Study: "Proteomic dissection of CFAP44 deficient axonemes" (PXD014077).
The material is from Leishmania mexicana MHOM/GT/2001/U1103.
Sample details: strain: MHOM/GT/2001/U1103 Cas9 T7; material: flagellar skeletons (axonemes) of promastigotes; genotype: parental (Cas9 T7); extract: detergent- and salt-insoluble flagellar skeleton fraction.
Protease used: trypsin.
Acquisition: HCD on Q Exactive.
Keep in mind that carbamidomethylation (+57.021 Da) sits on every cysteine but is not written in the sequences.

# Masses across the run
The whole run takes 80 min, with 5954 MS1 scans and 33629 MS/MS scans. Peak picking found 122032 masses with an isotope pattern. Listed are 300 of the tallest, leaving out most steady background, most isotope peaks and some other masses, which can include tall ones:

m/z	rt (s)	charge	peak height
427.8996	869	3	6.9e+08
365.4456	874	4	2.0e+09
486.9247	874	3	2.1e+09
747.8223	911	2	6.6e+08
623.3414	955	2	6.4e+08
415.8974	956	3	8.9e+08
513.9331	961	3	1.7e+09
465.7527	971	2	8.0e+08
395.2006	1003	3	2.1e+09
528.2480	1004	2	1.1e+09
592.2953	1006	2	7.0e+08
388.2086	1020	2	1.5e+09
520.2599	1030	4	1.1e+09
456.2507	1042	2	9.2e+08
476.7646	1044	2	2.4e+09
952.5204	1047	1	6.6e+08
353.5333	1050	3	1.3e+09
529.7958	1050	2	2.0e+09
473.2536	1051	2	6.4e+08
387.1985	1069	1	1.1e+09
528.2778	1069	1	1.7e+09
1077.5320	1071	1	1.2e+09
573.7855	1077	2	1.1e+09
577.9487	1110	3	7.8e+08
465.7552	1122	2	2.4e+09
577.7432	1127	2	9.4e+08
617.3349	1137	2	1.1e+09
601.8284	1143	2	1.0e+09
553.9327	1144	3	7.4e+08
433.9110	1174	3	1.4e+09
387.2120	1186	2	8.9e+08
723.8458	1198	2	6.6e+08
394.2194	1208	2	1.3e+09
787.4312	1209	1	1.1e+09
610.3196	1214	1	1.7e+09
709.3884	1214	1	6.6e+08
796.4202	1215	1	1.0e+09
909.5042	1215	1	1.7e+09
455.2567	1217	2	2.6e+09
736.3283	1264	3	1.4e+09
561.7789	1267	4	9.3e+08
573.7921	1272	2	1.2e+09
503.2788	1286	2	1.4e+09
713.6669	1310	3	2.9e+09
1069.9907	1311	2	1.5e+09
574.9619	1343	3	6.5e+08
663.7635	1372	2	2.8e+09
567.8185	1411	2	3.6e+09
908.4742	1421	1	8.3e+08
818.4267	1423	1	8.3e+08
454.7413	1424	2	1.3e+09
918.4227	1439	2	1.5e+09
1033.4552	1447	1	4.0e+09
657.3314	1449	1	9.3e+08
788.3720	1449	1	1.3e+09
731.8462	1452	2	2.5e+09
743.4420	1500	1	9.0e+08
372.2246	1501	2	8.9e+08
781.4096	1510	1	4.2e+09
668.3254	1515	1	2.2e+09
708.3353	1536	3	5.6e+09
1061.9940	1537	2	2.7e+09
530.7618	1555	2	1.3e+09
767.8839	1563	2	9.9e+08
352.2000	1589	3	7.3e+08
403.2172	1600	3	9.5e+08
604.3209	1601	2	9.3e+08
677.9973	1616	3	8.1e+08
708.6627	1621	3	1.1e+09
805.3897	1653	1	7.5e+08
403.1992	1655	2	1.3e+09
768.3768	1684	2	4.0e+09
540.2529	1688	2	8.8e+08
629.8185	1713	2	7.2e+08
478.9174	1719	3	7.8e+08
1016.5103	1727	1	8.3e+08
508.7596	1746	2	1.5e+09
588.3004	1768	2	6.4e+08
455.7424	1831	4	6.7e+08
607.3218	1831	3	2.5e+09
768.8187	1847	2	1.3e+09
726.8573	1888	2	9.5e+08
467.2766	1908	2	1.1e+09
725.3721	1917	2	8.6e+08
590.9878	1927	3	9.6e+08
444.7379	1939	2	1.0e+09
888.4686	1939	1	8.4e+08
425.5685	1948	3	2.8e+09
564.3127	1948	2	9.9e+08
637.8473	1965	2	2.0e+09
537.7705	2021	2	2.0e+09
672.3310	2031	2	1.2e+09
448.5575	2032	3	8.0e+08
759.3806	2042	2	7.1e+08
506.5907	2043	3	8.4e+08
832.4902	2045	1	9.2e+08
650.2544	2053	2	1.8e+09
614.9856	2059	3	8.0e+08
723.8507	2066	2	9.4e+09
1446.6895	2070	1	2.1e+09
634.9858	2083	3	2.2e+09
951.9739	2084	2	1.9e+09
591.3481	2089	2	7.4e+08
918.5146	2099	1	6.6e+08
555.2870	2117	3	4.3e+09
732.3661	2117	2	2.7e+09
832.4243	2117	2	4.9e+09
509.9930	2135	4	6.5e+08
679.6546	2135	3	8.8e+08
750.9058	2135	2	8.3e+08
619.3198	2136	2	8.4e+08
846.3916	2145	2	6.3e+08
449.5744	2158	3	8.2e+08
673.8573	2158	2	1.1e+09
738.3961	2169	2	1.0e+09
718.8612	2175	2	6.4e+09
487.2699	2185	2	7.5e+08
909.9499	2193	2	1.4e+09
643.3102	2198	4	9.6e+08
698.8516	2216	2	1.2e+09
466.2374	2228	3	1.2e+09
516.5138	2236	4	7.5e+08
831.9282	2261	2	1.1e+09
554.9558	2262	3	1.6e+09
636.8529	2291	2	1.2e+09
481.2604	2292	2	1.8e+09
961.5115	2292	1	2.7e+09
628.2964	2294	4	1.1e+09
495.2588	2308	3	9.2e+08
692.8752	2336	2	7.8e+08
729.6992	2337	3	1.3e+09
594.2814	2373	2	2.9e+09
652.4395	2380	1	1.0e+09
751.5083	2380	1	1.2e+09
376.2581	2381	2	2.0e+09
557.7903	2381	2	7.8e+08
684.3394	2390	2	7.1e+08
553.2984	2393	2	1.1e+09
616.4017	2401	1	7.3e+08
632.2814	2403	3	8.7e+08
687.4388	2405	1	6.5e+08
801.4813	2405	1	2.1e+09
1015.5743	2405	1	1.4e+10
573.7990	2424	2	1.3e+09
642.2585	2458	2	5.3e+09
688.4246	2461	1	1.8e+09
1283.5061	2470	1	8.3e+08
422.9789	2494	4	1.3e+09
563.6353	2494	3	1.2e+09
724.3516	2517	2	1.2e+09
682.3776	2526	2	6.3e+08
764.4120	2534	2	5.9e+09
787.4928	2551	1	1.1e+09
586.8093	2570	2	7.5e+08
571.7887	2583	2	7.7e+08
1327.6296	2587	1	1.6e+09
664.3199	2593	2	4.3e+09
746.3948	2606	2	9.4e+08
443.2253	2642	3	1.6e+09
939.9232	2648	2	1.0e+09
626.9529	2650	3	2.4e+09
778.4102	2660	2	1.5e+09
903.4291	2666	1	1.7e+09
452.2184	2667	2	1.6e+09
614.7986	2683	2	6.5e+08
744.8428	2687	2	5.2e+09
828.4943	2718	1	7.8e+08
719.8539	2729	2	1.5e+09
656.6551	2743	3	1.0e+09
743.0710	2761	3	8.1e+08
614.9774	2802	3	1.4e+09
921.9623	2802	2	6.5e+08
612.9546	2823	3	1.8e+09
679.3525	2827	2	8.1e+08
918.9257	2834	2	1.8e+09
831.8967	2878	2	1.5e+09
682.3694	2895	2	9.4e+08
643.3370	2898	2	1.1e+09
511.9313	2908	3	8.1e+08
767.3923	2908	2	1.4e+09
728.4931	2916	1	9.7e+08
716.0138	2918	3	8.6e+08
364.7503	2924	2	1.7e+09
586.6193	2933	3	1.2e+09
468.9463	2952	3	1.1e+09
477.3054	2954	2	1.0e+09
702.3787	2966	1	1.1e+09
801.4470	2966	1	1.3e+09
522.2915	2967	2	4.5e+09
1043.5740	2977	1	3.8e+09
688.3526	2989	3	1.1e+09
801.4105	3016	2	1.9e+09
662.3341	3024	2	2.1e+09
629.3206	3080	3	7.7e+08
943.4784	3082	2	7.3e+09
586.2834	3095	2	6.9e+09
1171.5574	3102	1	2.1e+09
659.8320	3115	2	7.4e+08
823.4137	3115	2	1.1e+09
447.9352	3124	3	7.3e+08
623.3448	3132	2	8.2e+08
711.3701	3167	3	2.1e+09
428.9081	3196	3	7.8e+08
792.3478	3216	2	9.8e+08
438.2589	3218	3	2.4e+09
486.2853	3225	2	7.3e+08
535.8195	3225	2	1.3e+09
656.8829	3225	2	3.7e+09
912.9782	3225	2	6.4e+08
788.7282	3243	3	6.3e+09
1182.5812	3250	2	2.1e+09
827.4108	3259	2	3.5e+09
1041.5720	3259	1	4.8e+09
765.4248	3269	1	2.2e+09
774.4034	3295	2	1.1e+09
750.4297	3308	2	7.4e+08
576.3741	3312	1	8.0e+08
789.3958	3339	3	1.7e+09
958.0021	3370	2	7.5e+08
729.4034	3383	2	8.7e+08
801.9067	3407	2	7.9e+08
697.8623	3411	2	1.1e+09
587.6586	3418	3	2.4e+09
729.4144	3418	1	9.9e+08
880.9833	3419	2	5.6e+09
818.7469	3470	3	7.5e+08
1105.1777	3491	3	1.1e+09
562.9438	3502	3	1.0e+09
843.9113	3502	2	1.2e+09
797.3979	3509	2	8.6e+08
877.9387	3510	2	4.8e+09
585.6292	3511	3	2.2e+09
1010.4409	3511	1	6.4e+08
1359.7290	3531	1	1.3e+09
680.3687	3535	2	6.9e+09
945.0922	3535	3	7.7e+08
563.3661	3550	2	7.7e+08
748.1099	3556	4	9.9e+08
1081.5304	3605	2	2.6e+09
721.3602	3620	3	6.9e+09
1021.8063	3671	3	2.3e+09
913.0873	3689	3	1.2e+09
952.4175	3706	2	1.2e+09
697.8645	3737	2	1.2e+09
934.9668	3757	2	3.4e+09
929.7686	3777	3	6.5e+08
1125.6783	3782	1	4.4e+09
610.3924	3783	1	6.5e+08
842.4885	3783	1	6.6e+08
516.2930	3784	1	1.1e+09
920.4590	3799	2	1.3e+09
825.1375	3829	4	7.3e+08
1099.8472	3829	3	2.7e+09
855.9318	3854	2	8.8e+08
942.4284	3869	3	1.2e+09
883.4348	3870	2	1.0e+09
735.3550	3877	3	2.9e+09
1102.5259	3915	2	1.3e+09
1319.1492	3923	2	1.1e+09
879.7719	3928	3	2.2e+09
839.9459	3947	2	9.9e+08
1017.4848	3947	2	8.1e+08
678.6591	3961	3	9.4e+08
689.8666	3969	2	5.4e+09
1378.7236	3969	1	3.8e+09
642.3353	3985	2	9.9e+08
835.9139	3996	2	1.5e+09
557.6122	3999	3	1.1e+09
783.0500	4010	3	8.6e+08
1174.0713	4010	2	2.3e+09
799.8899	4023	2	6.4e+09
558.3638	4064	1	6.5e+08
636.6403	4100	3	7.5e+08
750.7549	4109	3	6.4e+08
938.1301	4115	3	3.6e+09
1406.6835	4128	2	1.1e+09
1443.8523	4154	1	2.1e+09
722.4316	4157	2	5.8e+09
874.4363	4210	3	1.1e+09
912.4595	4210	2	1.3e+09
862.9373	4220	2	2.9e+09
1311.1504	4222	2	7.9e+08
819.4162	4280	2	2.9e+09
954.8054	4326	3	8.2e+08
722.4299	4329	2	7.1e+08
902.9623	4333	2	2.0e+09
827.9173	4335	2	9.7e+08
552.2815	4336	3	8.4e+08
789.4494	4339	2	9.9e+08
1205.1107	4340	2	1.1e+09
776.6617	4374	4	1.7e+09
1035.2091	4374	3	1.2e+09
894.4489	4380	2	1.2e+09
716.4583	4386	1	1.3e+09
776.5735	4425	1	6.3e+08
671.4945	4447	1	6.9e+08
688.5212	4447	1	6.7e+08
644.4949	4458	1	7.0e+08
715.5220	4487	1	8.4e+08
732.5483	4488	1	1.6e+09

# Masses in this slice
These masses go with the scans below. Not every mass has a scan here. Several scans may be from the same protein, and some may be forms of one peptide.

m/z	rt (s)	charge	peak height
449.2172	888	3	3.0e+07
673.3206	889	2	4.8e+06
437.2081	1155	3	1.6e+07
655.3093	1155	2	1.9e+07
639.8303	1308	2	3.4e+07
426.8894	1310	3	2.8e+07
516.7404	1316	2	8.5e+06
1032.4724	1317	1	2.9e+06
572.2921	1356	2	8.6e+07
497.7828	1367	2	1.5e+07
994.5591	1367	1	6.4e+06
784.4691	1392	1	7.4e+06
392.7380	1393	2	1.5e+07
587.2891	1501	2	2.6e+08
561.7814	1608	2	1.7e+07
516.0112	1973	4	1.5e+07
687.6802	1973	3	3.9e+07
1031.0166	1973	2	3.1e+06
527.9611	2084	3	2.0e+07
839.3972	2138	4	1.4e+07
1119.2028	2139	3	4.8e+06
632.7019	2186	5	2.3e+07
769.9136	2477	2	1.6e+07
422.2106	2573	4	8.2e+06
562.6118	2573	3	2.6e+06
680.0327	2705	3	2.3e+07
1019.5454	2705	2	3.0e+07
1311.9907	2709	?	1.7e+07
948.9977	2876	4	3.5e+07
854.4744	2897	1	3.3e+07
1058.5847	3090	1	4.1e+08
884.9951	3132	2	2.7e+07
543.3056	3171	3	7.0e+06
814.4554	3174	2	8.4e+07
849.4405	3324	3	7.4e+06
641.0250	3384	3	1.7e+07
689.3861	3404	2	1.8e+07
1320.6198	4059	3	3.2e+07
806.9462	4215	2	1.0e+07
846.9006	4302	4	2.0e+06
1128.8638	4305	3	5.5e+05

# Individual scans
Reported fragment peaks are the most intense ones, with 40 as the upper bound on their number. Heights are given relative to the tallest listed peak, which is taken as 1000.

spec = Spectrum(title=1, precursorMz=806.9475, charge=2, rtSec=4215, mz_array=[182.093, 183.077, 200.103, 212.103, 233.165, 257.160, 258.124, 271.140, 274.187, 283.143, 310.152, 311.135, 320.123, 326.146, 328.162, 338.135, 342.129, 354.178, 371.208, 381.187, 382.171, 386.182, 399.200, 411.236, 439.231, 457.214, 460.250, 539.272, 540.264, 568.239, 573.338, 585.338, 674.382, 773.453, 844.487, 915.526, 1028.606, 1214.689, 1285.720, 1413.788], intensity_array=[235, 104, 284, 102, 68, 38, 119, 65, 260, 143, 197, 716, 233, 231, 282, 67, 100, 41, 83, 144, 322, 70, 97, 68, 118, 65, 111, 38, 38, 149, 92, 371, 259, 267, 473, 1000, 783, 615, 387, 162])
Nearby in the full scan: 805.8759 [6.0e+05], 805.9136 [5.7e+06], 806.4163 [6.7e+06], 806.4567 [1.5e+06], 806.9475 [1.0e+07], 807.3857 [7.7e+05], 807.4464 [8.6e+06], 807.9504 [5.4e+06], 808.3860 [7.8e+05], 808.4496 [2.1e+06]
Assignments: y2 274.19, y4 460.25, y5 573.34, y6 674.38, y7 773.45, y8 844.49, y9 915.53, y10 1028.61, y11 1214.69, y12 1285.72, y13 1413.79, b2 200.10, b3 328.16, b4 399.20, y2-NH3 257.16, b2-H2O 182.09, b2-NH3 183.08, b3-H2O 310.15, b3-NH3 311.14, b4-H2O 381.19, b4-NH3 382.17, int. AW 258.12, int. AQA 271.14, int. AWL 371.21, int. QAW 386.18
Shortlist:
1. QAQAWLAAVTLGEVR 0.99
Protein: Dynein heavy chain (LMXM_33_0410, E9B4K9)

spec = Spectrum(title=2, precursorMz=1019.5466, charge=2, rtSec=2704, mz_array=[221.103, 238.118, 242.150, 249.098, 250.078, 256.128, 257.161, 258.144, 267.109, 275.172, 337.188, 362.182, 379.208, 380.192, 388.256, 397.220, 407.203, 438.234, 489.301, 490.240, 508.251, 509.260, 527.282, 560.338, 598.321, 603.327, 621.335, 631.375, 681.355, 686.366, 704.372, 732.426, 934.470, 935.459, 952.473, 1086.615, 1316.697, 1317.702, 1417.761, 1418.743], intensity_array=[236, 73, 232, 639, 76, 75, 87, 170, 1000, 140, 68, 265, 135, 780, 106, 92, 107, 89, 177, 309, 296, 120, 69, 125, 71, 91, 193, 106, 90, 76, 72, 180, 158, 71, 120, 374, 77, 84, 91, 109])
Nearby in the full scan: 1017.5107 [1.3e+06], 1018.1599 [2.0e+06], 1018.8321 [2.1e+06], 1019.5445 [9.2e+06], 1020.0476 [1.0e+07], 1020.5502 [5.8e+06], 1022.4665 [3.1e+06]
Assignments: y2 275.17, y3 388.26, y4 489.30, y5 560.34, y6 631.38, y7 732.43, y11 1086.62, y13 1316.70, y14 1417.76, b2 267.11, b3 380.19, b4 508.25, b5 621.34, b8 952.47, y2-H2O 257.16, y2-NH3 258.14, b2-H2O 249.10, b3-H2O 362.18, b4-H2O 490.24, b5-H2O 603.33, b8-H2O 934.47, b8-NH3 935.46, int. PAS-H2O 238.12, int. LQ 242.15, int. PAS 256.13, int. HLQ 379.21, int. PASVTA 527.28, y13 iso1 1317.70
Shortlist:
1. EHLQLTTEPASVTAATLQK 0.99
Protein: Dynein heavy chain (LMXM_33_0410, E9B4K9)

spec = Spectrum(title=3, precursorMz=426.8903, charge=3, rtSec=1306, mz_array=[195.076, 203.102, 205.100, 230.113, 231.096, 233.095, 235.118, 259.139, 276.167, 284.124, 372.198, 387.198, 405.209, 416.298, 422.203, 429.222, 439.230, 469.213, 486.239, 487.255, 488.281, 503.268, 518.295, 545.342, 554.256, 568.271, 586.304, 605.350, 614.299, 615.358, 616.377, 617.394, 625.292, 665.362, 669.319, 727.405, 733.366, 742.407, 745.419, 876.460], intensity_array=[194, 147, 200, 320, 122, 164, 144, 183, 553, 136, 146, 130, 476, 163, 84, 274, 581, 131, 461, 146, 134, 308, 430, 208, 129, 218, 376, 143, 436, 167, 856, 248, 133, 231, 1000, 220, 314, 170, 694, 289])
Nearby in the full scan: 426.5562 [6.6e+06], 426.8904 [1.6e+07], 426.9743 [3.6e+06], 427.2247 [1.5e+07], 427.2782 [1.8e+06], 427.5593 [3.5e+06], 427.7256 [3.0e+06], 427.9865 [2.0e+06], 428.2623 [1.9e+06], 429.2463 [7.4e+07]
Assignments: y2 276.17, y3 405.21, y4 518.30, y5 665.36, b3 372.20, b4 429.22, b5 486.24, b6 614.30, y2-NH3 259.14, y3-H2O 387.20, b5-NH3 469.21, a6 586.30
Shortlist:
1. RSQGGQFIETR 0.99
Protein: Dynein heavy chain (LMXM_33_0410, E9B4K9)

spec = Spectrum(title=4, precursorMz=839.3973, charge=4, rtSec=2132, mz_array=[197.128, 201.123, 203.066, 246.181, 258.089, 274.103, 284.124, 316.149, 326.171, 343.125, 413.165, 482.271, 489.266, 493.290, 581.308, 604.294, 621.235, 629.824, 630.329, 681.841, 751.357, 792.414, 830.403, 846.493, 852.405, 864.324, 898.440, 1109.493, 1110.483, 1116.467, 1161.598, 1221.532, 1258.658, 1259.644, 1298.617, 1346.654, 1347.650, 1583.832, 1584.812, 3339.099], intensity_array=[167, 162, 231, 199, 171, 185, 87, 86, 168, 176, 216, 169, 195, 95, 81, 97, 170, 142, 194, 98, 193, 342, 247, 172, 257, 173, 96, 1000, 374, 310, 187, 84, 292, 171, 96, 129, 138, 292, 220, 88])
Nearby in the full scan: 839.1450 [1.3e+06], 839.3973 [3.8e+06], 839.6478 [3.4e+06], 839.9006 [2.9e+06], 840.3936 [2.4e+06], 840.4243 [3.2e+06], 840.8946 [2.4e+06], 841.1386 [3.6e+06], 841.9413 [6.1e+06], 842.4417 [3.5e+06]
Assignments: y2 246.18, y4 489.27, y5 604.29, y6 751.36, y7 852.41, y9 1109.49, y24^2 1346.65, int. ASD 274.10, int. PEG 284.12, int. EPV 326.17, int. PEGE 413.17, int. PPAAR 493.29, int. PCTFD 621.24
Shortlist:
1. TASDASEPPAARPQKPEGEPVEPCTFDNEVK isolated at M+1 0.60
Protein: Uncharacterized protein (LMXM_30_0980, E9B1P5), if the peptide is right

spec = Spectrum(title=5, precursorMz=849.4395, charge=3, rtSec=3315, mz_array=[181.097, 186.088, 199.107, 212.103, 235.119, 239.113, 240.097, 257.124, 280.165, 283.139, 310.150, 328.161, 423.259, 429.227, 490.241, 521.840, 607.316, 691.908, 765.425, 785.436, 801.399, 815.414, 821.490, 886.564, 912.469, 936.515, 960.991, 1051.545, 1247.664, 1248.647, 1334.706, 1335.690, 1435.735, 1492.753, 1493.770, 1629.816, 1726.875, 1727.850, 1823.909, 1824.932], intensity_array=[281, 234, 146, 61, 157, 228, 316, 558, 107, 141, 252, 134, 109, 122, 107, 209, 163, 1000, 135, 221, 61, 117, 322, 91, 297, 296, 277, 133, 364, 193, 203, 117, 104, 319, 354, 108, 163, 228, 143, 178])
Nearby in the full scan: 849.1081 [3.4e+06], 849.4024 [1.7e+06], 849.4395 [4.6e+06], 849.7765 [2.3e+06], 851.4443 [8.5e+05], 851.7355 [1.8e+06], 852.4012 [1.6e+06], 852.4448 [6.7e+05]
Assignments: y7 821.49, y8 936.52, y9 1051.55, y11 1247.66, y12 1334.71, y13 1435.74, y14 1492.75, y15 1629.82, y15^2 815.41, y16 1726.88, y17 1823.91, y17^2 912.47, y18^2 960.99, b2 186.09, b3 257.12, b4 328.16, b3-H2O 239.11, b3-NH3 240.10, b4-H2O 310.15, b7-H2O 607.32, int. PT-H2O 181.10, int. PT 199.11, int. PH 235.12, int. PPPH 429.23, int. PPHGT 490.24
Shortlist:
1. QGAAPTVPPPHGTSPVDDYSVLLAR isolated at M+1 0.99
Protein: Uncharacterized protein (LMXM_30_0980, E9B1P5)

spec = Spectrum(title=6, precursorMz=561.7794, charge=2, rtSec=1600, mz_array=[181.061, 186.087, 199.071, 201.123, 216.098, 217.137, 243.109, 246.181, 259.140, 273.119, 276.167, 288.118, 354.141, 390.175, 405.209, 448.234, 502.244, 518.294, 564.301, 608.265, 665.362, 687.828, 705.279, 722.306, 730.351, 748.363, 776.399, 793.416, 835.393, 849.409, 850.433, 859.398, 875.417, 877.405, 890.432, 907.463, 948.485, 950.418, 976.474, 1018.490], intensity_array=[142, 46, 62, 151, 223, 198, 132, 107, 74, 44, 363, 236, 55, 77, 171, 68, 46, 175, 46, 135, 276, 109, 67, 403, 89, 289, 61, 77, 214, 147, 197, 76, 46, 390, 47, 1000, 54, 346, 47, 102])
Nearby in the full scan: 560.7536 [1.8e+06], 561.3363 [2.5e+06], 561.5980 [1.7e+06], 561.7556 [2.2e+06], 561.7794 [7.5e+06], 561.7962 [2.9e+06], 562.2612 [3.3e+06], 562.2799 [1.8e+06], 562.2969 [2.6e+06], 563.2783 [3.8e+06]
Against scan 3, the neutral mass is about 156.10 Da lighter. The peaks in common include that scan's y2, y3, y4 and y5. Shifted by that mass: that scan's b3 to 216.10 (b2 here), b4 to 273.12 (b3 here).
Assignments: y2 276.17, y3 405.21, y4 518.29, y5 665.36, y6 793.42, y7 850.43, y8 907.46, b2 216.10, b3 273.12, y2-NH3 259.14, y6-NH3 776.40, y8-NH3 890.43, y9-NH3 1018.49, b2-NH3 199.07, int. QG 186.09, int. QGG 243.11, int. GGQF 390.18
Shortlist:
1. SQGGQFIETR 0.99
Protein: Dynein heavy chain (LMXM_33_0410, E9B4K9)
Likely co-fragmented peptide: TADINCCLR, 2+, precursor 561.76. Ions: b3 288.12, y3 448.23, y4 608.27, y5 722.31, y6 835.39, y7 950.42

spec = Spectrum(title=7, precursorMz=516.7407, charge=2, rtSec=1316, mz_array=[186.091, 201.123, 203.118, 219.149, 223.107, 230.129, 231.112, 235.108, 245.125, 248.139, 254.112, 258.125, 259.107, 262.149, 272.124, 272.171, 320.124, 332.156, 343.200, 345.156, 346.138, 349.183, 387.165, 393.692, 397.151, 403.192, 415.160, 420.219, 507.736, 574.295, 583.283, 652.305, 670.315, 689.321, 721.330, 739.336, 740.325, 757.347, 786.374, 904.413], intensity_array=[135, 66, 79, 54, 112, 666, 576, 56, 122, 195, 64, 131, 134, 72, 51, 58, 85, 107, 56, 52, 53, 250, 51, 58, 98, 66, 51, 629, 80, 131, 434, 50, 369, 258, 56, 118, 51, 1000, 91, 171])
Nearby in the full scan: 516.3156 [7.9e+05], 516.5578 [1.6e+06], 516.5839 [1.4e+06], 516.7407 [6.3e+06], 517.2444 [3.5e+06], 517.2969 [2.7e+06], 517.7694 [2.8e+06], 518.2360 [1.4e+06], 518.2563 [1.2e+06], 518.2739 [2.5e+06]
Assignments: y2 262.15, y3 349.18, y4 420.22, y5 583.28, y6 670.32, y7 757.35, y8 904.41, y2-NH3 245.13, y3-NH3 332.16, y4-NH3 403.19, y6-H2O 652.31, y7-H2O 739.34, y7-NH3 740.33, b2-H2O 258.13, b2-NH3 259.11, b3-H2O 345.16, b3-NH3 346.14, a2 248.14, p-H2O^2 507.74, int. FS 235.11
Shortlist:
1. QFSSYASSR 0.99
Protein: Uncharacterized protein (LMXM_30_0980, E9B1P5)

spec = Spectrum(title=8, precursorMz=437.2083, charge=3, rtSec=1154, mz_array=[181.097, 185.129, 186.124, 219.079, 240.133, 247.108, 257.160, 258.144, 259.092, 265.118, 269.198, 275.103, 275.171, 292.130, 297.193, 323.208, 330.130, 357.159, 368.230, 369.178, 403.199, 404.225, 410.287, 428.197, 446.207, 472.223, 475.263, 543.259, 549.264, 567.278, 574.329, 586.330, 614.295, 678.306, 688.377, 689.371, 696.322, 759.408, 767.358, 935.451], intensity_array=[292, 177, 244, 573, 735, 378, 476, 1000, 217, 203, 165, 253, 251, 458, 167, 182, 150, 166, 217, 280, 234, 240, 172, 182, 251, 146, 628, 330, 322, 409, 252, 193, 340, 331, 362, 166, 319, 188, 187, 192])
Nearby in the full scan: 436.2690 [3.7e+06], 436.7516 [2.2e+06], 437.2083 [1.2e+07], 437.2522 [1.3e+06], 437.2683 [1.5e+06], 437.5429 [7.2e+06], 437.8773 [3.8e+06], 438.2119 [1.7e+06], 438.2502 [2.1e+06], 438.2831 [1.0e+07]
Assignments: y2 275.17, y4 567.28, y5 696.32, y6 767.36, y8 935.45, b4 472.22, b5 543.26, b6 614.30, y2-H2O 257.16, y2-NH3 258.14, y4-H2O 549.26, y5-H2O 678.31, b3-H2O 357.16, a2 219.08, int. PAA 240.13, int. KPA 297.19, int. AEE 330.13, int. KPAA 368.23, int. PAAE 369.18
Shortlist:
1. DMKPAAEEYQK 0.99
Protein: Dynein heavy chain (LMXM_33_0410, E9B4K9)

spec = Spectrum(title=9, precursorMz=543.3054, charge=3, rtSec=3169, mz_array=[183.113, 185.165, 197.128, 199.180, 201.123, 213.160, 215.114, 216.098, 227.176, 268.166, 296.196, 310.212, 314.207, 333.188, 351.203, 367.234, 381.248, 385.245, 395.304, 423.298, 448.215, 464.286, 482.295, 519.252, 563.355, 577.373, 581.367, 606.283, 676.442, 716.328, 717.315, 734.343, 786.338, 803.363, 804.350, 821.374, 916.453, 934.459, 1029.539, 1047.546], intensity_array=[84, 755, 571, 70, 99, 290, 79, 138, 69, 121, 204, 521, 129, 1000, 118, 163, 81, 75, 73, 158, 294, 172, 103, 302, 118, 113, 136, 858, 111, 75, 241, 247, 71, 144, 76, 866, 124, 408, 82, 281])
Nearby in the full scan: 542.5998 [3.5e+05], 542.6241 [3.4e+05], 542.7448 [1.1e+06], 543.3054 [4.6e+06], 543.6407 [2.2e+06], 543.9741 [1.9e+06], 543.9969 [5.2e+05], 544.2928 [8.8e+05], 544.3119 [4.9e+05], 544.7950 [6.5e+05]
Assignments: y3 333.19, y4 448.22, y5 519.25, y6 606.28, y7 734.34, y8 821.37, y9 934.46, y10 1047.55, b2 213.16, b3 314.21, b4 385.25, b5 482.30, b6 581.37, y2-NH3 215.11, y4-NH3^2 216.10, y7-H2O 716.33, y7-NH3 717.32, y8-H2O 803.36, y8-NH3 804.35, y9-H2O 916.45, y10-H2O 1029.54, b3-H2O 296.20, b4-H2O 367.23, b5-H2O 464.29, b6-H2O 563.36, b7-H2O 676.44, a2 185.17, int. VT-H2O 183.11, int. PV 197.13, int. LL-CO 199.18, int. VT 201.12, int. LL 227.18, int. APV 268.17, int. PVL 310.21, int. APVL 381.25, int. PVLL 423.30
Shortlist:
1. LVTAPVLLSQSADTGR 0.99
Protein: Dynein heavy chain (LMXM_33_0410, E9B4K9)

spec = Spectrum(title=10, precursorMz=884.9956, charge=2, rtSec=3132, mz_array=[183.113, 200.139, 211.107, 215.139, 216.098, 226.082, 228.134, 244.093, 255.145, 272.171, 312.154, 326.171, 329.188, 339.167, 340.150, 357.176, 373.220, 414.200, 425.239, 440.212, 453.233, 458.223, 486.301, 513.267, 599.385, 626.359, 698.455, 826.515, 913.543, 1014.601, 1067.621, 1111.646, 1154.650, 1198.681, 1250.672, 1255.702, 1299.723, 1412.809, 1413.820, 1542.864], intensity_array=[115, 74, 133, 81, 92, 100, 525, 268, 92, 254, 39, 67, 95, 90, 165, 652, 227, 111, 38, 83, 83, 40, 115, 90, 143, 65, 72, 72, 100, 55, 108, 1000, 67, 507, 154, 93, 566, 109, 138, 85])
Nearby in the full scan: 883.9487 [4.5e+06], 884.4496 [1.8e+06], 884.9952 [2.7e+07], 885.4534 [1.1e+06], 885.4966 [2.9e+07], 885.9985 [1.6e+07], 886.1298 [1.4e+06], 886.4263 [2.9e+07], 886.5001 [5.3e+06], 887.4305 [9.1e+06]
Assignments: y2 272.17, y3 373.22, y4 486.30, y5 599.39, y6 698.46, y7 826.52, y8 913.54, y9 1014.60, y10 1111.65, y11 1198.68, y12 1299.72, y13 1412.81, b2 228.13, b3 357.18, y2-NH3 255.15, b2-NH3 211.11, b3-H2O 339.17, b3-NH3 340.15, b4-NH3 453.23, a2 200.14, int. LT 215.14, int. SQ 216.10, int. NE-H2O 226.08, int. NE 244.09, int. PTSQ 414.20, int. NELT 458.22, int. PTSQV 513.27, y13 iso1 1413.82
Shortlist:
1. LNELTSPTSQVILTPR 0.99
Protein: Uncharacterized protein (LMXM_30_0980, E9B1P5)

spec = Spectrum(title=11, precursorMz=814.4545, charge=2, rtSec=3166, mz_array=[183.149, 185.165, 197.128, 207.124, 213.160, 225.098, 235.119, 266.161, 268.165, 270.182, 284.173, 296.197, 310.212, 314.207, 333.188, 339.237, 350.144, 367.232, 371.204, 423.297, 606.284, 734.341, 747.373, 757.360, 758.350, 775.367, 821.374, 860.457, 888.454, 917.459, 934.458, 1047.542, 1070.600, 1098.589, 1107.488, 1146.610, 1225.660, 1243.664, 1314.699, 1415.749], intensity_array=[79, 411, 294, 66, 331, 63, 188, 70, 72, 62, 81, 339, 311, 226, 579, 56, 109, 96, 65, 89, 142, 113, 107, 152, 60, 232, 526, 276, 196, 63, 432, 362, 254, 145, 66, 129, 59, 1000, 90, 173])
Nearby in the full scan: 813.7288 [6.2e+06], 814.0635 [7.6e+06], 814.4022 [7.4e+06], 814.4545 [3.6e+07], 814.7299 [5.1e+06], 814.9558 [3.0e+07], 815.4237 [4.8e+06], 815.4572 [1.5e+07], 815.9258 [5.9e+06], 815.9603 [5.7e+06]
Same neutral mass as scan 9, in a different charge state and at about the same time. Recurring here: scan 9's b2, b3, y3, y6, y7, y8, y9 and y10.
Assignments: y3 333.19, y6 606.28, y7 734.34, y8 821.37, y9 934.46, y10 1047.54, y11 1146.61, y12 1243.66, y13 1314.70, y14 1415.75, b2 213.16, b3 314.21, y12-H2O 1225.66, b3-H2O 296.20, b4-H2O 367.23, a2 185.17, int. PV 197.13, int. APV 268.17, int. PVL 310.21, int. PVLL 423.30
Shortlist:
1. LVTAPVLLSQSADTGR 0.99
Protein: Dynein heavy chain (LMXM_33_0410, E9B4K9)
Likely co-fragmented peptide: RSGTAGGTSIPLPHDFMDDLSHK, 3+, precursor 813.73. Ions: y2 284.17, y3 371.20, b9 775.37, b10 888.45, b12 1098.59

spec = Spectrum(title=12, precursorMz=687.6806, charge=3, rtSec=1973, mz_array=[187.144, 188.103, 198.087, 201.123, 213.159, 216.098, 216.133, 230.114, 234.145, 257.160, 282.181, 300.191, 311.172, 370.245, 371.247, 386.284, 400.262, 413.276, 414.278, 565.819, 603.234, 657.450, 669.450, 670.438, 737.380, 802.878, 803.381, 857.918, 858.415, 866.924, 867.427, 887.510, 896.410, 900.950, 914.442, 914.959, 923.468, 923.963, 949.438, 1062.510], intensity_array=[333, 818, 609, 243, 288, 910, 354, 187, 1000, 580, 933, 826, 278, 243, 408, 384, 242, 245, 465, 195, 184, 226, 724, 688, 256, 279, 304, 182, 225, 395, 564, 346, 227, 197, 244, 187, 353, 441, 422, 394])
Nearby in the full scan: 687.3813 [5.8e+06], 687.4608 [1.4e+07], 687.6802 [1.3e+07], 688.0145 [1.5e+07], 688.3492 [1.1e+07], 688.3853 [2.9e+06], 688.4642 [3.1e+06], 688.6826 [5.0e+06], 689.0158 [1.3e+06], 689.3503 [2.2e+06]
Assignments: y2 234.15, y10^2 565.82, y13^2 737.38, y16^2 866.92, y17^2 923.47, b2 216.10, b17^2 914.44, y2-H2O 216.13, y16-H2O^2 857.92, y16-NH3^2 858.42, y17-NH3^2 914.96, b2-H2O 198.09, b3-H2O 311.17, b18-NH3^2 949.44, a2 188.10, y16^2 iso1 867.43, y17^2 iso1 923.96
Shortlist:
1. NTISGDDLDRDRVEAAVSK 0.90
Protein: Uncharacterized protein (LMXM_30_0980, E9B1P5)

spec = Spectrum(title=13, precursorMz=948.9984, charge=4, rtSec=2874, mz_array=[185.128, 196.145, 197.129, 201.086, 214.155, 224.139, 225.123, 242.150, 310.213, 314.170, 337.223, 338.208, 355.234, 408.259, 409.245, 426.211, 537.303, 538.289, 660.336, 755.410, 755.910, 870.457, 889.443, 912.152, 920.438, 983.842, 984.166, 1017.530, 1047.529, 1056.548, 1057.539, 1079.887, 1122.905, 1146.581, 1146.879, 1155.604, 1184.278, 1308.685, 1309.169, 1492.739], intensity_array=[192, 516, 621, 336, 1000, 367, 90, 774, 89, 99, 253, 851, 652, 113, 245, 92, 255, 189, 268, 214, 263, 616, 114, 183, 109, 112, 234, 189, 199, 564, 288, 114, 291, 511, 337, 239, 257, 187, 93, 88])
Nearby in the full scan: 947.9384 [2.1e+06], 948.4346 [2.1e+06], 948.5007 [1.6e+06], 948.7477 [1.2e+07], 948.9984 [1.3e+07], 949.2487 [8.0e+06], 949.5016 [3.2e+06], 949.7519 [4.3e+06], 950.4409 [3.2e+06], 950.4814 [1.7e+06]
Assignments: y6 660.34, y10 1056.55, y11 1155.60, y14^2 755.41, y16^2 870.46, y20^2 1047.53, y28^3 983.84, b2 242.15, b3 355.23, b2-H2O 224.14, b2-NH3 225.12, b3-H2O 337.22, b3-NH3 338.21, b4-H2O 408.26, b4-NH3 409.25, b5-H2O 537.30, b5-NH3 538.29, b20-H2O^2 1017.53, a2 214.16, int. LA 185.13, int. PV 197.13, int. AE 201.09, int. VPL 310.21, int. LAE 314.17, y14^2 iso1 755.91
Shortlist:
1. QLLAESTVSETPVVSRPAADTEPTRVPLGEATAQNR isolated at M+2 0.90
Protein: Uncharacterized protein (LMXM_30_0980, E9B1P5)

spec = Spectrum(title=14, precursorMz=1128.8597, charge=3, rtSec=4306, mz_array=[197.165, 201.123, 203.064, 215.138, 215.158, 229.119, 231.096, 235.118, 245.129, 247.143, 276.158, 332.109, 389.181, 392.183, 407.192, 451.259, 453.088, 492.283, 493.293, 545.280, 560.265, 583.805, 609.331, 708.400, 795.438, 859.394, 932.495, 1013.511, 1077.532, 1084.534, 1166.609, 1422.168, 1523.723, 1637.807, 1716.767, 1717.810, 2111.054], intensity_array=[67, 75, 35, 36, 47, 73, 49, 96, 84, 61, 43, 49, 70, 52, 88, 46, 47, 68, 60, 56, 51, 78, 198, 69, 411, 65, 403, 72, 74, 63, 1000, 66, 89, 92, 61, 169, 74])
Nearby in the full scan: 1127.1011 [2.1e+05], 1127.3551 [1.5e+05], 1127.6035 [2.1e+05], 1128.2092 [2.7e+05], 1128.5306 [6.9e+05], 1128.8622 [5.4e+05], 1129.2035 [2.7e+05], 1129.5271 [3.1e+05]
Assignments: y3 451.26, y5 609.33, y6 708.40, y7 795.44, y8 932.50, y10 1166.61, y10^2 583.81, y15 1716.77, b3 407.19, b9 1077.53, b3-H2O 389.18, int. LS 201.12, int. SD 203.06, int. DL 229.12, int. TE 231.10, int. PH 235.12, int. LM 245.13, int. SDE 332.11, int. YDL 392.18
Shortlist:
1. KYDLLSDELMTEVEGFCADPHHSVSALYR isolated at M+2 0.90
Protein: Dynein heavy chain (LMXM_33_0410, E9B4K9)

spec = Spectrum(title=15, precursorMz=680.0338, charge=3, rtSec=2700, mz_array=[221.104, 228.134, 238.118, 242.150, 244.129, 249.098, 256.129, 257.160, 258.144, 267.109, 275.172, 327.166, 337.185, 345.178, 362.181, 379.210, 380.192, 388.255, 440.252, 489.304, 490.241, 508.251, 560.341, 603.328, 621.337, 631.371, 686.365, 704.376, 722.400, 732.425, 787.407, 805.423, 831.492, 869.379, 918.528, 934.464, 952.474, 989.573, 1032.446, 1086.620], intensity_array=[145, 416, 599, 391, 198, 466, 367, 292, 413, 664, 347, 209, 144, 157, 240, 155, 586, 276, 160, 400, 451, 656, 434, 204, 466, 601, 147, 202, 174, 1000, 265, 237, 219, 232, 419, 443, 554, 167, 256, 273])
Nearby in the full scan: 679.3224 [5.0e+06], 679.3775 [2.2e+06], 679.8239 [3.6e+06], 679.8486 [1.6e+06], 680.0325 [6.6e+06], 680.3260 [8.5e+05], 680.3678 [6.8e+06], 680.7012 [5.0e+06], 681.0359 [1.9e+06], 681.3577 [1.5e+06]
The same neutral mass as scan 2, in a different charge state and at about the same time. Recurring here: that scan's b5, b8, y2, y3, y4, y5, y7 and y11.
Assignments: y2 275.17, y3 388.26, y4 489.30, y5 560.34, y7 732.43, y8 831.49, y9 918.53, y11 1086.62, b2 267.11, b3 380.19, b4 508.25, b5 621.34, b8 952.47, y2-H2O 257.16, y2-NH3 258.14, b2-H2O 249.10, b3-H2O 362.18, b4-H2O 490.24, b5-H2O 603.33, b6-H2O 704.38, b7-H2O 805.42, b8-H2O 934.46, int. PAS-H2O 238.12, int. LQ 242.15, int. TAA 244.13, int. PAS 256.13, int. TAAT 345.18, int. HLQ 379.21
Shortlist:
1. EHLQLTTEPASVTAATLQK 0.99
Protein: Dynein heavy chain (LMXM_33_0410, E9B4K9)

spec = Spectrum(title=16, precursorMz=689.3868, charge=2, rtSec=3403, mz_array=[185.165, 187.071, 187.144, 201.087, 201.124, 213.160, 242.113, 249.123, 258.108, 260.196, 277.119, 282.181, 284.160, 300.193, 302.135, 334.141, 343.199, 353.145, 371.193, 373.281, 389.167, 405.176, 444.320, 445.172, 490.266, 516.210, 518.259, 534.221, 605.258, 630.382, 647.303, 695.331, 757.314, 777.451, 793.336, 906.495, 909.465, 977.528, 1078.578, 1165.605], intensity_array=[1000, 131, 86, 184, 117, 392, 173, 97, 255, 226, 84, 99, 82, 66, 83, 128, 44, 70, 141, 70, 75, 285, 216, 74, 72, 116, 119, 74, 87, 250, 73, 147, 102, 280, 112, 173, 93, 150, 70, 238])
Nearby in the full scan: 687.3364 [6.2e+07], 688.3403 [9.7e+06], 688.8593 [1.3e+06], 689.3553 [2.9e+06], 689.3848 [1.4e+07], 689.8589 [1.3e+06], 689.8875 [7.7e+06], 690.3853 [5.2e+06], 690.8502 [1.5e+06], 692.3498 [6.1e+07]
Assignments: y2 260.20, y3 373.28, y4 444.32, y6 630.38, y7 777.45, y8 906.50, y9 977.53, y10 1078.58, y11 1165.61, b2 213.16, b3 300.19, b3-H2O 282.18, a2 185.17, int. GE 187.07, int. AE 201.09, int. LS 201.12, int. EF-CO 249.12, int. GEA 258.11, int. EF 277.12, int. TAE 302.14, int. EFG 334.14, int. GEAI 371.19, int. STAE 389.17, int. AEFG 405.18
Shortlist:
1. VLSTAEFGEAIIK 0.99
Protein: Isocitrate dehydrogenase [NADP] (LMXM_32_2550, E9B494)

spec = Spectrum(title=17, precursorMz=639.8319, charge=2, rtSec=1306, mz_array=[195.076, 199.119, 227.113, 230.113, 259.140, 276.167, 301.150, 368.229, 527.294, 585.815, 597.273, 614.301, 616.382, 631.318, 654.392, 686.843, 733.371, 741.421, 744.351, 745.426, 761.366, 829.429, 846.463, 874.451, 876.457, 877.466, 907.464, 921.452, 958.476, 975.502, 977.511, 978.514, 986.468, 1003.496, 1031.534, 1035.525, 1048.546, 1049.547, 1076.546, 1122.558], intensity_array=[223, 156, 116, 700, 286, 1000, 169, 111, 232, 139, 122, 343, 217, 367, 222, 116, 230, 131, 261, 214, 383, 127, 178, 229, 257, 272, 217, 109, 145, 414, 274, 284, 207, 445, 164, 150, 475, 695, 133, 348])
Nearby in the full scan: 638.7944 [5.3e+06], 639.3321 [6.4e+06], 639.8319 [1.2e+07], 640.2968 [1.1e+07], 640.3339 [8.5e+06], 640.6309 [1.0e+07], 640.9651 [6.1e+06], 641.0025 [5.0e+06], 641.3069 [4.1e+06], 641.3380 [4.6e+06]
Assignments: y2 276.17, y8 907.46, y9 1035.53, y10 1122.56, b6 614.30, b7 761.37, b8 874.45, b9 1003.50, y2-NH3 259.14, b2-NH3 227.11, b6-NH3 597.27, b7-NH3 744.35, b9-NH3 986.47, a7 733.37, a8 846.46, a9 975.50, p-NH3^2 631.32
Shortlist:
1. RSQGGQFIETR 0.99
Protein: Dynein heavy chain (LMXM_33_0410, E9B4K9)

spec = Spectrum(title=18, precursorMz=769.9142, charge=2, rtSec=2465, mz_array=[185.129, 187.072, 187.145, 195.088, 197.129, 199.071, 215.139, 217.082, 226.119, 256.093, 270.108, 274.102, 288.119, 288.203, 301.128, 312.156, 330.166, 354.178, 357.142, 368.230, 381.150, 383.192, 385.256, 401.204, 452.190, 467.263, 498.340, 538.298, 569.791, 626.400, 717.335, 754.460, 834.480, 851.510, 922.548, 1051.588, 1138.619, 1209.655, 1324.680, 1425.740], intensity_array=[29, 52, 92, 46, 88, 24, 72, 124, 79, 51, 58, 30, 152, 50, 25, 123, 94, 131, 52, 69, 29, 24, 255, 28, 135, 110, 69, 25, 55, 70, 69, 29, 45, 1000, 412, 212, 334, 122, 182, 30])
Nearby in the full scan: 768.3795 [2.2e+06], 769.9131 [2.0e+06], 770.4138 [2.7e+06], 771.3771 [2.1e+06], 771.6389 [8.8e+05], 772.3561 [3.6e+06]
Assignments: y2 288.20, y3 385.26, y4 498.34, y5 626.40, y6 754.46, y7 851.51, y8 922.55, y9 1051.59, y10 1138.62, y11 1209.66, y12 1324.68, y13 1425.74, b2 215.14, b3 330.17, b4 401.20, y3-NH3 368.23, y7-NH3 834.48, b2-H2O 197.13, b3-H2O 312.16, b4-H2O 383.19, a2 187.15, int. DA 187.07, int. TD-H2O 199.07, int. TD 217.08, int. PQ 226.12, int. DAS-H2O 256.09, int. TDA-H2O 270.11, int. DAS 274.10, int. TDA 288.12, int. PQQ 354.18, int. PQQL 467.26
Shortlist:
1. LTDASEAPQQLPLR 0.99
Protein: Uncharacterized protein (LMXM_30_0980, E9B1P5)

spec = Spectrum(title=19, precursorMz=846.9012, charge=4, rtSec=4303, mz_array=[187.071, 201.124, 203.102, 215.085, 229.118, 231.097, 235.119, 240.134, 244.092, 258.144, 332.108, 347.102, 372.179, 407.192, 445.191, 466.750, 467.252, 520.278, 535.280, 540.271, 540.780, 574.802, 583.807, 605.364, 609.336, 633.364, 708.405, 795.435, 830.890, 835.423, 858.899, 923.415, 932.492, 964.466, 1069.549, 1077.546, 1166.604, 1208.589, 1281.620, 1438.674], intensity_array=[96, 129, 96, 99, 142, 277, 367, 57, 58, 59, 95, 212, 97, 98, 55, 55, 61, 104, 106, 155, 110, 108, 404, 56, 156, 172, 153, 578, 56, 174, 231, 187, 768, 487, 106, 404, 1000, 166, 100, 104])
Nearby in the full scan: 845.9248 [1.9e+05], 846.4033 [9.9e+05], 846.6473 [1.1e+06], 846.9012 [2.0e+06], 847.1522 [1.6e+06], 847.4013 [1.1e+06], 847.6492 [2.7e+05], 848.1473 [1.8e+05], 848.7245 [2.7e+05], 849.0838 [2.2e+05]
Assignments: y5 609.34, y6 708.41, y7 795.44, y8 932.49, y8^2 466.75, y9 1069.55, y9^2 535.28, y10 1166.60, y10^2 583.81, y11 1281.62, y15^2 858.90, y16^2 923.42, b3 407.19, b4 520.28, b5 633.36, b7 835.42, b8 964.47, b9 1077.55, b10 1208.59, b12 1438.67, y10-H2O^2 574.80, a5 605.36, int. EG 187.07, int. LS 201.12, int. TE-CO 203.10, int. DL 229.12, int. TE 231.10, int. PH 235.12, int. VSA-H2O 240.13, int. VSA 258.14, int. SDE 332.11, int. CAD 347.10, int. PHH 372.18, int. LSDE 445.19, y8^2 iso1 467.25
Shortlist:
1. KYDLLSDELMTEVEGFCADPHHSVSALYR isolated at M+2 0.99
Protein: Dynein heavy chain (LMXM_33_0410, E9B4K9)

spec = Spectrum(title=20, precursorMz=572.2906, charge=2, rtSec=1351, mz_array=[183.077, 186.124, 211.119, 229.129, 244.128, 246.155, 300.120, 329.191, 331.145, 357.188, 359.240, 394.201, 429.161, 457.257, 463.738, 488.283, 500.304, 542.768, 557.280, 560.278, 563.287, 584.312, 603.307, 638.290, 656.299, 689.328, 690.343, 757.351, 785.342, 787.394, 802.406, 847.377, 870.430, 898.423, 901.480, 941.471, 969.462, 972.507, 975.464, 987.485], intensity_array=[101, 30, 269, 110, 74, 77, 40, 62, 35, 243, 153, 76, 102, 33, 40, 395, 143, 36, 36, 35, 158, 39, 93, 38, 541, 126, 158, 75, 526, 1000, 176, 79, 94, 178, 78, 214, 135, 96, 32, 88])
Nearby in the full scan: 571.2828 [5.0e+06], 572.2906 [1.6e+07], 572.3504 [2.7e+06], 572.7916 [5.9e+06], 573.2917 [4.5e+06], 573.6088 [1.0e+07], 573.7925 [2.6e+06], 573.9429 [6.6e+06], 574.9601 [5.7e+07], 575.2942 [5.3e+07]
Assignments: y2 246.16, y3 359.24, y4 488.28, y5 603.31, y6 690.34, y7 787.39, y7^2 394.20, b3 357.19, b6 656.30, b7 785.34, b8 898.42, b9 969.46, y2-NH3 229.13, y8-NH3^2 463.74, b2-H2O 183.08, b6-H2O 638.29, a3 329.19, a7 757.35, a8 870.43, a9 941.47, p-H2O^2 563.29, int. PSD 300.12, int. PSDE 429.16
Shortlist:
1. (ac)-SARPSDELAR 0.99
Protein: Dynein heavy chain (LMXM_33_0410, E9B4K9)

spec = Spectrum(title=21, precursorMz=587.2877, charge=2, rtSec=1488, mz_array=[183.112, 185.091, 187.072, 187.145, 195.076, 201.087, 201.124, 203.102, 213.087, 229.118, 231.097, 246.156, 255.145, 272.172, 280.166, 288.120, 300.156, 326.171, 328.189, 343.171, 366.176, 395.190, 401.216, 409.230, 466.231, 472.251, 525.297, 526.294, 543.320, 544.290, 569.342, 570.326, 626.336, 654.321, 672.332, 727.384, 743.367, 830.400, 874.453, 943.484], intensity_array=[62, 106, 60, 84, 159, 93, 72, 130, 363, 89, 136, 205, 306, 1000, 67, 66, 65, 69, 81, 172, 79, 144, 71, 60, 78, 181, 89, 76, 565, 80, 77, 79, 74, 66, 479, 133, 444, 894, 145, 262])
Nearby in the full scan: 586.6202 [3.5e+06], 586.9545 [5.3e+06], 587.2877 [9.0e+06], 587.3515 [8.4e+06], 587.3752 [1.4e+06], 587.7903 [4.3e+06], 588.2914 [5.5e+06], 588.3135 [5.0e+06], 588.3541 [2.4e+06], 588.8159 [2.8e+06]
Assignments: y2 272.17, y3 401.22, y4 472.25, y6 672.33, y7 743.37, y8 830.40, y9 943.48, b2 231.10, y2-NH3 255.15, y6-H2O 654.32, b2-H2O 213.09, b3-H2O 326.17, a2 203.10, int. LS-H2O 183.11, int. AE 201.09, int. LS 201.12, int. SAE 288.12
Shortlist:
1. ETLSAEAAEPR 0.90
Protein: Uncharacterized protein (LMXM_30_0980, E9B1P5)

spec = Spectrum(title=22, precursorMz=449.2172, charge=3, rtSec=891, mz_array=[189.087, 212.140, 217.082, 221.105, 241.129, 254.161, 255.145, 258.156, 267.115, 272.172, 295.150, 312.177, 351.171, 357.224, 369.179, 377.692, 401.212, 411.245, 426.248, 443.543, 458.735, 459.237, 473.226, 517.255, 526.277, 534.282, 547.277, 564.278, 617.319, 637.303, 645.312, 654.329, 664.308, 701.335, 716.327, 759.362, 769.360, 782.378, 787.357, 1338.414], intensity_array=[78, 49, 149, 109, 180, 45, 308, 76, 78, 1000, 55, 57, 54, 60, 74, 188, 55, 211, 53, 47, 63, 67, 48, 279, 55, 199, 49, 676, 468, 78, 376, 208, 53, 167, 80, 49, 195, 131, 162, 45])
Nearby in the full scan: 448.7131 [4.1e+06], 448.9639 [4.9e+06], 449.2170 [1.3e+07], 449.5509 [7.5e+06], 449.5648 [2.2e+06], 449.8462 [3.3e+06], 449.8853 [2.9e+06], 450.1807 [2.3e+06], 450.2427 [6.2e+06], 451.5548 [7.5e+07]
Assignments: y2 272.17, y3 401.21, y4 564.28, y5 701.34, y5^2 351.17, b2 258.16, b3 357.22, b4 517.26, b5 645.31, b6 782.38, b7^2 473.23, y2-H2O 254.16, y2-NH3 255.15, b2-NH3 241.13, a5 617.32, p-NH3^3 443.54
Shortlist:
1. TRVCQHYEPR 0.90
Protein: Dynein heavy chain (LMXM_33_0410, E9B4K9)

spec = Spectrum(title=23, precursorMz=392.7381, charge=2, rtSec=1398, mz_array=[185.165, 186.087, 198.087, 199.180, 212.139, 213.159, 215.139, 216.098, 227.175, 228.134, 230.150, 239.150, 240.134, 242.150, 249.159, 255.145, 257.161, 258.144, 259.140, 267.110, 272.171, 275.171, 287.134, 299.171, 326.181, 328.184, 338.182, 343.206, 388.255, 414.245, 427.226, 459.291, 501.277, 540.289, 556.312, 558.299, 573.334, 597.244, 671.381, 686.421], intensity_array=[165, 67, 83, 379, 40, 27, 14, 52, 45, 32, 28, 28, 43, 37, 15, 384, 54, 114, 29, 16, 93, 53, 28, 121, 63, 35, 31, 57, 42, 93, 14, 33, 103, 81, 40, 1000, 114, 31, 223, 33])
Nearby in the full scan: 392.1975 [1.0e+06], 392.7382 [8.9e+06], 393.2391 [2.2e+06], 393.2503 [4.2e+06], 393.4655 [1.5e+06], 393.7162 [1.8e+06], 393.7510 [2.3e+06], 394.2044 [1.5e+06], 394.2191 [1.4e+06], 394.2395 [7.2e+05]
Assignments: y2 272.17, y3 343.21, y4 414.25, y5 501.28, y6 558.30, y7 671.38, b2 227.18, y2-NH3 255.15, y3-NH3 326.18, y6-H2O 540.29, a2 199.18, int. GSA-H2O 198.09, int. GSA 216.10, int. AAP 240.13, int. LGS 258.14, int. GSAA 287.13
Shortlist:
1. LLGSAAPR 0.99
Protein: Uncharacterized protein (LMXM_30_0980, E9B1P5)

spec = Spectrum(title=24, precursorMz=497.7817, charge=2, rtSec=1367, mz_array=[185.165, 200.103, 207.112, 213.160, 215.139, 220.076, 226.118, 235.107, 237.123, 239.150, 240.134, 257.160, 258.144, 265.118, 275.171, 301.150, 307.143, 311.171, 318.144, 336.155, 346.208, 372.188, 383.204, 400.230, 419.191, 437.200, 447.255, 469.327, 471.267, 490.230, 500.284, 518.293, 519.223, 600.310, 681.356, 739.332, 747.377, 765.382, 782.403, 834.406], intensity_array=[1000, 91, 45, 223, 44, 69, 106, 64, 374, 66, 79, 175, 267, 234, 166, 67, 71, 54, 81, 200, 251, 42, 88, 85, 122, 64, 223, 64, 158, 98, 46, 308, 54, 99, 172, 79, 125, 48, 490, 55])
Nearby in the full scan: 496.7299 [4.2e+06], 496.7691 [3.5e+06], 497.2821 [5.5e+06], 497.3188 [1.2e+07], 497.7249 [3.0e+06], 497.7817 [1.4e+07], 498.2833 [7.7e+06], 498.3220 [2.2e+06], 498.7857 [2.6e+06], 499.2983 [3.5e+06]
Assignments: y2 275.17, y3 346.21, y4 447.26, y5 518.29, y6 681.36, y7 782.40, b2 213.16, y2-H2O 257.16, y2-NH3 258.14, y5-H2O 500.28, y7-NH3 765.38, a2 185.17, int. AQ 200.10, int. YA-CO 207.11, int. IT 215.14, int. YA 235.11, int. TY-CO 237.12, int. TY 265.12, int. TAQ 301.15, int. TYA-H2O 318.14, int. TYA 336.16, int. ATAQ 372.19, int. TYAT 437.20
Shortlist:
1. VITYATAQK 0.99
Protein: Dynein heavy chain (LMXM_33_0410, E9B4K9)

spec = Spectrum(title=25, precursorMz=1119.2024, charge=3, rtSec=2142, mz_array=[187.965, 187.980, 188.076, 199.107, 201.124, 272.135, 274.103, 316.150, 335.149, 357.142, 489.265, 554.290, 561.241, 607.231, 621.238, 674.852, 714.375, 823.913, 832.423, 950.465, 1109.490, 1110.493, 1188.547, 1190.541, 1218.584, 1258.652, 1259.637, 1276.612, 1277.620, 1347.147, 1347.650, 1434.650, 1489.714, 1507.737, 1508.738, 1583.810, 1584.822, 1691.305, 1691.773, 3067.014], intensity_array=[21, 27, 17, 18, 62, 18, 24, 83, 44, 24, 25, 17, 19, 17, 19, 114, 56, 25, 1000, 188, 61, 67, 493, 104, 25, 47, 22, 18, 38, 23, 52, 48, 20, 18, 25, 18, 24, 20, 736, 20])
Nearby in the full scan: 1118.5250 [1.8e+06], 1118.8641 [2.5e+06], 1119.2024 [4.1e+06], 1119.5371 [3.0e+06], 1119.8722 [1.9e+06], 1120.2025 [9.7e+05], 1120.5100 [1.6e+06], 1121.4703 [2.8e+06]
Assignments: y4 489.27, y9 1109.49, y12 1434.65, b15 1507.74, b4-H2O 357.14, b15-H2O 1489.71, y9 iso1 1110.49, b15 iso1 1508.74
Shortlist:
1. TASDASEPPAARPQKPEGEPVEPCTFDNEVK isolated at M+2 0.35
2. TASDASEPPAARPQ(deam)KPEGEPVEPCTFDNEVK isolated at M+1 0.25
The extra dalton could be deamidation or an isotope peak.
Protein: Uncharacterized protein (LMXM_30_0980, E9B1P5), if the peptide is right

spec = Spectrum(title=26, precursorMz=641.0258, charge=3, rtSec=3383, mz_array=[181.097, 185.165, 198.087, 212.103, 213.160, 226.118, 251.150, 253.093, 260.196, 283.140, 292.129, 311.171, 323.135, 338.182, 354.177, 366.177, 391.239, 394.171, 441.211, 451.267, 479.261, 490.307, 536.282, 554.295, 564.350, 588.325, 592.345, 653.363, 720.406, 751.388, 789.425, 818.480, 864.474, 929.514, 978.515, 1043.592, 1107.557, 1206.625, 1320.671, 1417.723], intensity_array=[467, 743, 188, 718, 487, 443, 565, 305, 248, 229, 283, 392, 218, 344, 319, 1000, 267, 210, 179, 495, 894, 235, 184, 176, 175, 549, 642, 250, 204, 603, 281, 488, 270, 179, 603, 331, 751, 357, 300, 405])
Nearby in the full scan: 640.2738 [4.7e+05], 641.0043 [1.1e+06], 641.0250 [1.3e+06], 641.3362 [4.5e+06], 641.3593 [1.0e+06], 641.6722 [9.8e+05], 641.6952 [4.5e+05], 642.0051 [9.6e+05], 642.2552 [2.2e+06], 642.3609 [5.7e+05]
Assignments: y2 260.20, y3 391.24, y4 490.31, y8 818.48, y10 1043.59, b2 251.15, b3 366.18, b4 479.26, b5 592.35, b6 720.41, y9-NH3 929.51, b7-H2O 789.43, a3 338.18, a5 564.35, int. PQG 283.14, int. APQG 354.18, int. PQGAS 441.21, int. PQGASI 554.30
Shortlist:
1. LHDLLQSAPQGASIVMIK 0.99
Protein: Uncharacterized protein (LMXM_30_0980, E9B1P5)
Likely co-fragmented peptide: VLYQPNVENLYHIYR, 3+, precursor 641.00. Ions: b2 213.16, y3 451.27, y4 588.33, y5 751.39, y6 864.47, y7 978.52, y8 1107.56, y9 1206.63, y10 1320.67, y11 1417.72

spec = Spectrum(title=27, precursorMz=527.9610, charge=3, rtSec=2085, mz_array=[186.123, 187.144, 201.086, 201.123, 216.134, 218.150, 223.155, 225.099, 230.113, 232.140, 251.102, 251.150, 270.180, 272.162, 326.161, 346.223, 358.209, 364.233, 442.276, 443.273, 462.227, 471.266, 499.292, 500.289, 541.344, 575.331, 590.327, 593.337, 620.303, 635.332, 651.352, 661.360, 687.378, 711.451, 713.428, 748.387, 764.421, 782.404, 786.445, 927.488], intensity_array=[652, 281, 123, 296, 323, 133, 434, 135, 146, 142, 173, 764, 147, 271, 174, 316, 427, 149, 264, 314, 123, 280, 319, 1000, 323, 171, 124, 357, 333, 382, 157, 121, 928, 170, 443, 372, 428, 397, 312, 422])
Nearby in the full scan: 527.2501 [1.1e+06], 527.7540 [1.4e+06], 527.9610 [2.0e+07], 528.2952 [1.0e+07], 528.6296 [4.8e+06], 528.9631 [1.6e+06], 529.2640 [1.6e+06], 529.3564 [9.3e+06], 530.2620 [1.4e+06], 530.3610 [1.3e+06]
Assignments: y5 590.33, y6 661.36, y7 748.39, b2 251.15, b3 364.23, b5 593.34, y4-H2O 471.27, b3-H2O 346.22, b5-H2O 575.33, a2 223.16
Shortlist:
1. HLLQTLQSATEGRK 0.90
Protein: Uncharacterized protein (LMXM_30_0980, E9B1P5)

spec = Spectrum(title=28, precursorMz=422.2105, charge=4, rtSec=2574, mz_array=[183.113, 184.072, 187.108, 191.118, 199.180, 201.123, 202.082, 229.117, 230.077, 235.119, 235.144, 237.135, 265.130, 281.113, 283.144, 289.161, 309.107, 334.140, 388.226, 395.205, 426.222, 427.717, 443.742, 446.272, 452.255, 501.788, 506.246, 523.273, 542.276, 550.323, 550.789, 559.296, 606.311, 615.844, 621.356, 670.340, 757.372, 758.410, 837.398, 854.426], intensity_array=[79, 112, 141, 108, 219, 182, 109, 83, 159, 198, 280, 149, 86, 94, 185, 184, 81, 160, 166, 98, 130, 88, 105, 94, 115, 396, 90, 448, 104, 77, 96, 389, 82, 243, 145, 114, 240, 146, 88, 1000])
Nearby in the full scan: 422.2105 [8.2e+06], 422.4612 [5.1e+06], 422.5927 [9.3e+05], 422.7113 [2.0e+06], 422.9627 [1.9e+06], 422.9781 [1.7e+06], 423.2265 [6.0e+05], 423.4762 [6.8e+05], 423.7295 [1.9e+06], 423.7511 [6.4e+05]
Assignments: y3 289.16, y4 426.22, y5 523.27, y6 670.34, y7 757.37, y8 854.43, y8^2 427.72, y5-NH3 506.25, y8-NH3 837.40, a2 235.14, int. FAD 334.14
Shortlist:
1. VYFADVHPSFPHGGR 0.90
Protein: NADH-cytochrome b5 reductase (LMXM_13_1060, E9APD0)

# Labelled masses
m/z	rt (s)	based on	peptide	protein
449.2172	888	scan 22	TRVCQHYEPR	Dynein heavy chain (E9B4K9)
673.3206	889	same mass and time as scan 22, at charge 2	TRVCQHYEPR	Dynein heavy chain (E9B4K9)
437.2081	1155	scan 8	DMKPAAEEYQK	Dynein heavy chain (E9B4K9)
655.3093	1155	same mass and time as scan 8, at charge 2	DMKPAAEEYQK	Dynein heavy chain (E9B4K9)
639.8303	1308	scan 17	RSQGGQFIETR	Dynein heavy chain (E9B4K9)
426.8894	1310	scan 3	RSQGGQFIETR	Dynein heavy chain (E9B4K9)
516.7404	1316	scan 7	QFSSYASSR	Uncharacterized protein (E9B1P5)
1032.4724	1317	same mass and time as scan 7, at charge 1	QFSSYASSR	Uncharacterized protein (E9B1P5)
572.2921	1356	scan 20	(ac)-SARPSDELAR	Dynein heavy chain (E9B4K9)
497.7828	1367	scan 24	VITYATAQK	Dynein heavy chain (E9B4K9)
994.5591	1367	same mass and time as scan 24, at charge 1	VITYATAQK	Dynein heavy chain (E9B4K9)
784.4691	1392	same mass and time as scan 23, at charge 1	LLGSAAPR	Uncharacterized protein (E9B1P5)
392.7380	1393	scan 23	LLGSAAPR	Uncharacterized protein (E9B1P5)
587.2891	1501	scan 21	ETLSAEAAEPR	Uncharacterized protein (E9B1P5)
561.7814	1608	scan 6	SQGGQFIETR	Dynein heavy chain (E9B4K9)
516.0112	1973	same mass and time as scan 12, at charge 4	NTISGDDLDRDRVEAAVSK	Uncharacterized protein (E9B1P5)
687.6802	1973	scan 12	NTISGDDLDRDRVEAAVSK	Uncharacterized protein (E9B1P5)
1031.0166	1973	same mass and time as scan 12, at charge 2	NTISGDDLDRDRVEAAVSK	Uncharacterized protein (E9B1P5)
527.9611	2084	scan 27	HLLQTLQSATEGRK	Uncharacterized protein (E9B1P5)
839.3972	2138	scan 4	TASDASEPPAARPQKPEGEPVEPCTFDNEVK isolated at M+1 (uncertain)	Uncharacterized protein (E9B1P5), if the peptide is right
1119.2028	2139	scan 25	TASDASEPPAARPQKPEGEPVEPCTFDNEVK isolated at M+2 (only a guess)	Uncharacterized protein (E9B1P5), if the peptide is right
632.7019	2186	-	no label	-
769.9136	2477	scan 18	LTDASEAPQQLPLR	Uncharacterized protein (E9B1P5)
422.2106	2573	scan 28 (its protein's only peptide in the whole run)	VYFADVHPSFPHGGR	NADH-cytochrome b5 reductase (E9APD0) (rests on one peptide)
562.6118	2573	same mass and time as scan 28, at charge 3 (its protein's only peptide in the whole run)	VYFADVHPSFPHGGR	NADH-cytochrome b5 reductase (E9APD0) (rests on one peptide)
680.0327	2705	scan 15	EHLQLTTEPASVTAATLQK	Dynein heavy chain (E9B4K9)
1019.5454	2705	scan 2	EHLQLTTEPASVTAATLQK	Dynein heavy chain (E9B4K9)
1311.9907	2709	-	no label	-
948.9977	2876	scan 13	QLLAESTVSETPVVSRPAADTEPTRVPLGEATAQNR isolated at M+2	Uncharacterized protein (E9B1P5)
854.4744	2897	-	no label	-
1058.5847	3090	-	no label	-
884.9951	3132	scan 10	LNELTSPTSQVILTPR	Uncharacterized protein (E9B1P5)
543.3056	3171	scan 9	LVTAPVLLSQSADTGR	Dynein heavy chain (E9B4K9)
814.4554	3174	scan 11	LVTAPVLLSQSADTGR	Dynein heavy chain (E9B4K9)
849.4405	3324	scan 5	QGAAPTVPPPHGTSPVDDYSVLLAR isolated at M+1	Uncharacterized protein (E9B1P5)
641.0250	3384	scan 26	LHDLLQSAPQGASIVMIK	Uncharacterized protein (E9B1P5)
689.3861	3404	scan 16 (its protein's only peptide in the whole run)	VLSTAEFGEAIIK	Isocitrate dehydrogenase [NADP] (E9B494) (rests on one peptide)
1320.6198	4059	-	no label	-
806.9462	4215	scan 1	QAQAWLAAVTLGEVR	Dynein heavy chain (E9B4K9)
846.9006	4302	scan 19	KYDLLSDELMTEVEGFCADPHHSVSALYR isolated at M+2	Dynein heavy chain (E9B4K9)
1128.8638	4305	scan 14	KYDLLSDELMTEVEGFCADPHHSVSALYR isolated at M+2	Dynein heavy chain (E9B4K9)

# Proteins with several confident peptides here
- Scans 1, 2, 3, 6, 8, 9, 11, 14, 15, 17, 19, 20, 22 and 24: 10 peptides of Dynein heavy chain (LMXM_33_0410, E9B4K9). These scans cover residues 2-11, 49-58, 64-72, 93-114, 194-222, 245-260, 264-278 and 312-330 of its 420 residues.
- Scans 5, 7, 10, 12, 13, 18, 21, 23, 26 and 27: 10 peptides of Uncharacterized protein (LMXM_30_0980, E9B1P5). These scans cover residues 31-63, 72-87, 124-132, 308-325, 343-356, 502-531, 596-631 and 696-709 of its 770 residues. Scans 4 and 25 may belong here too.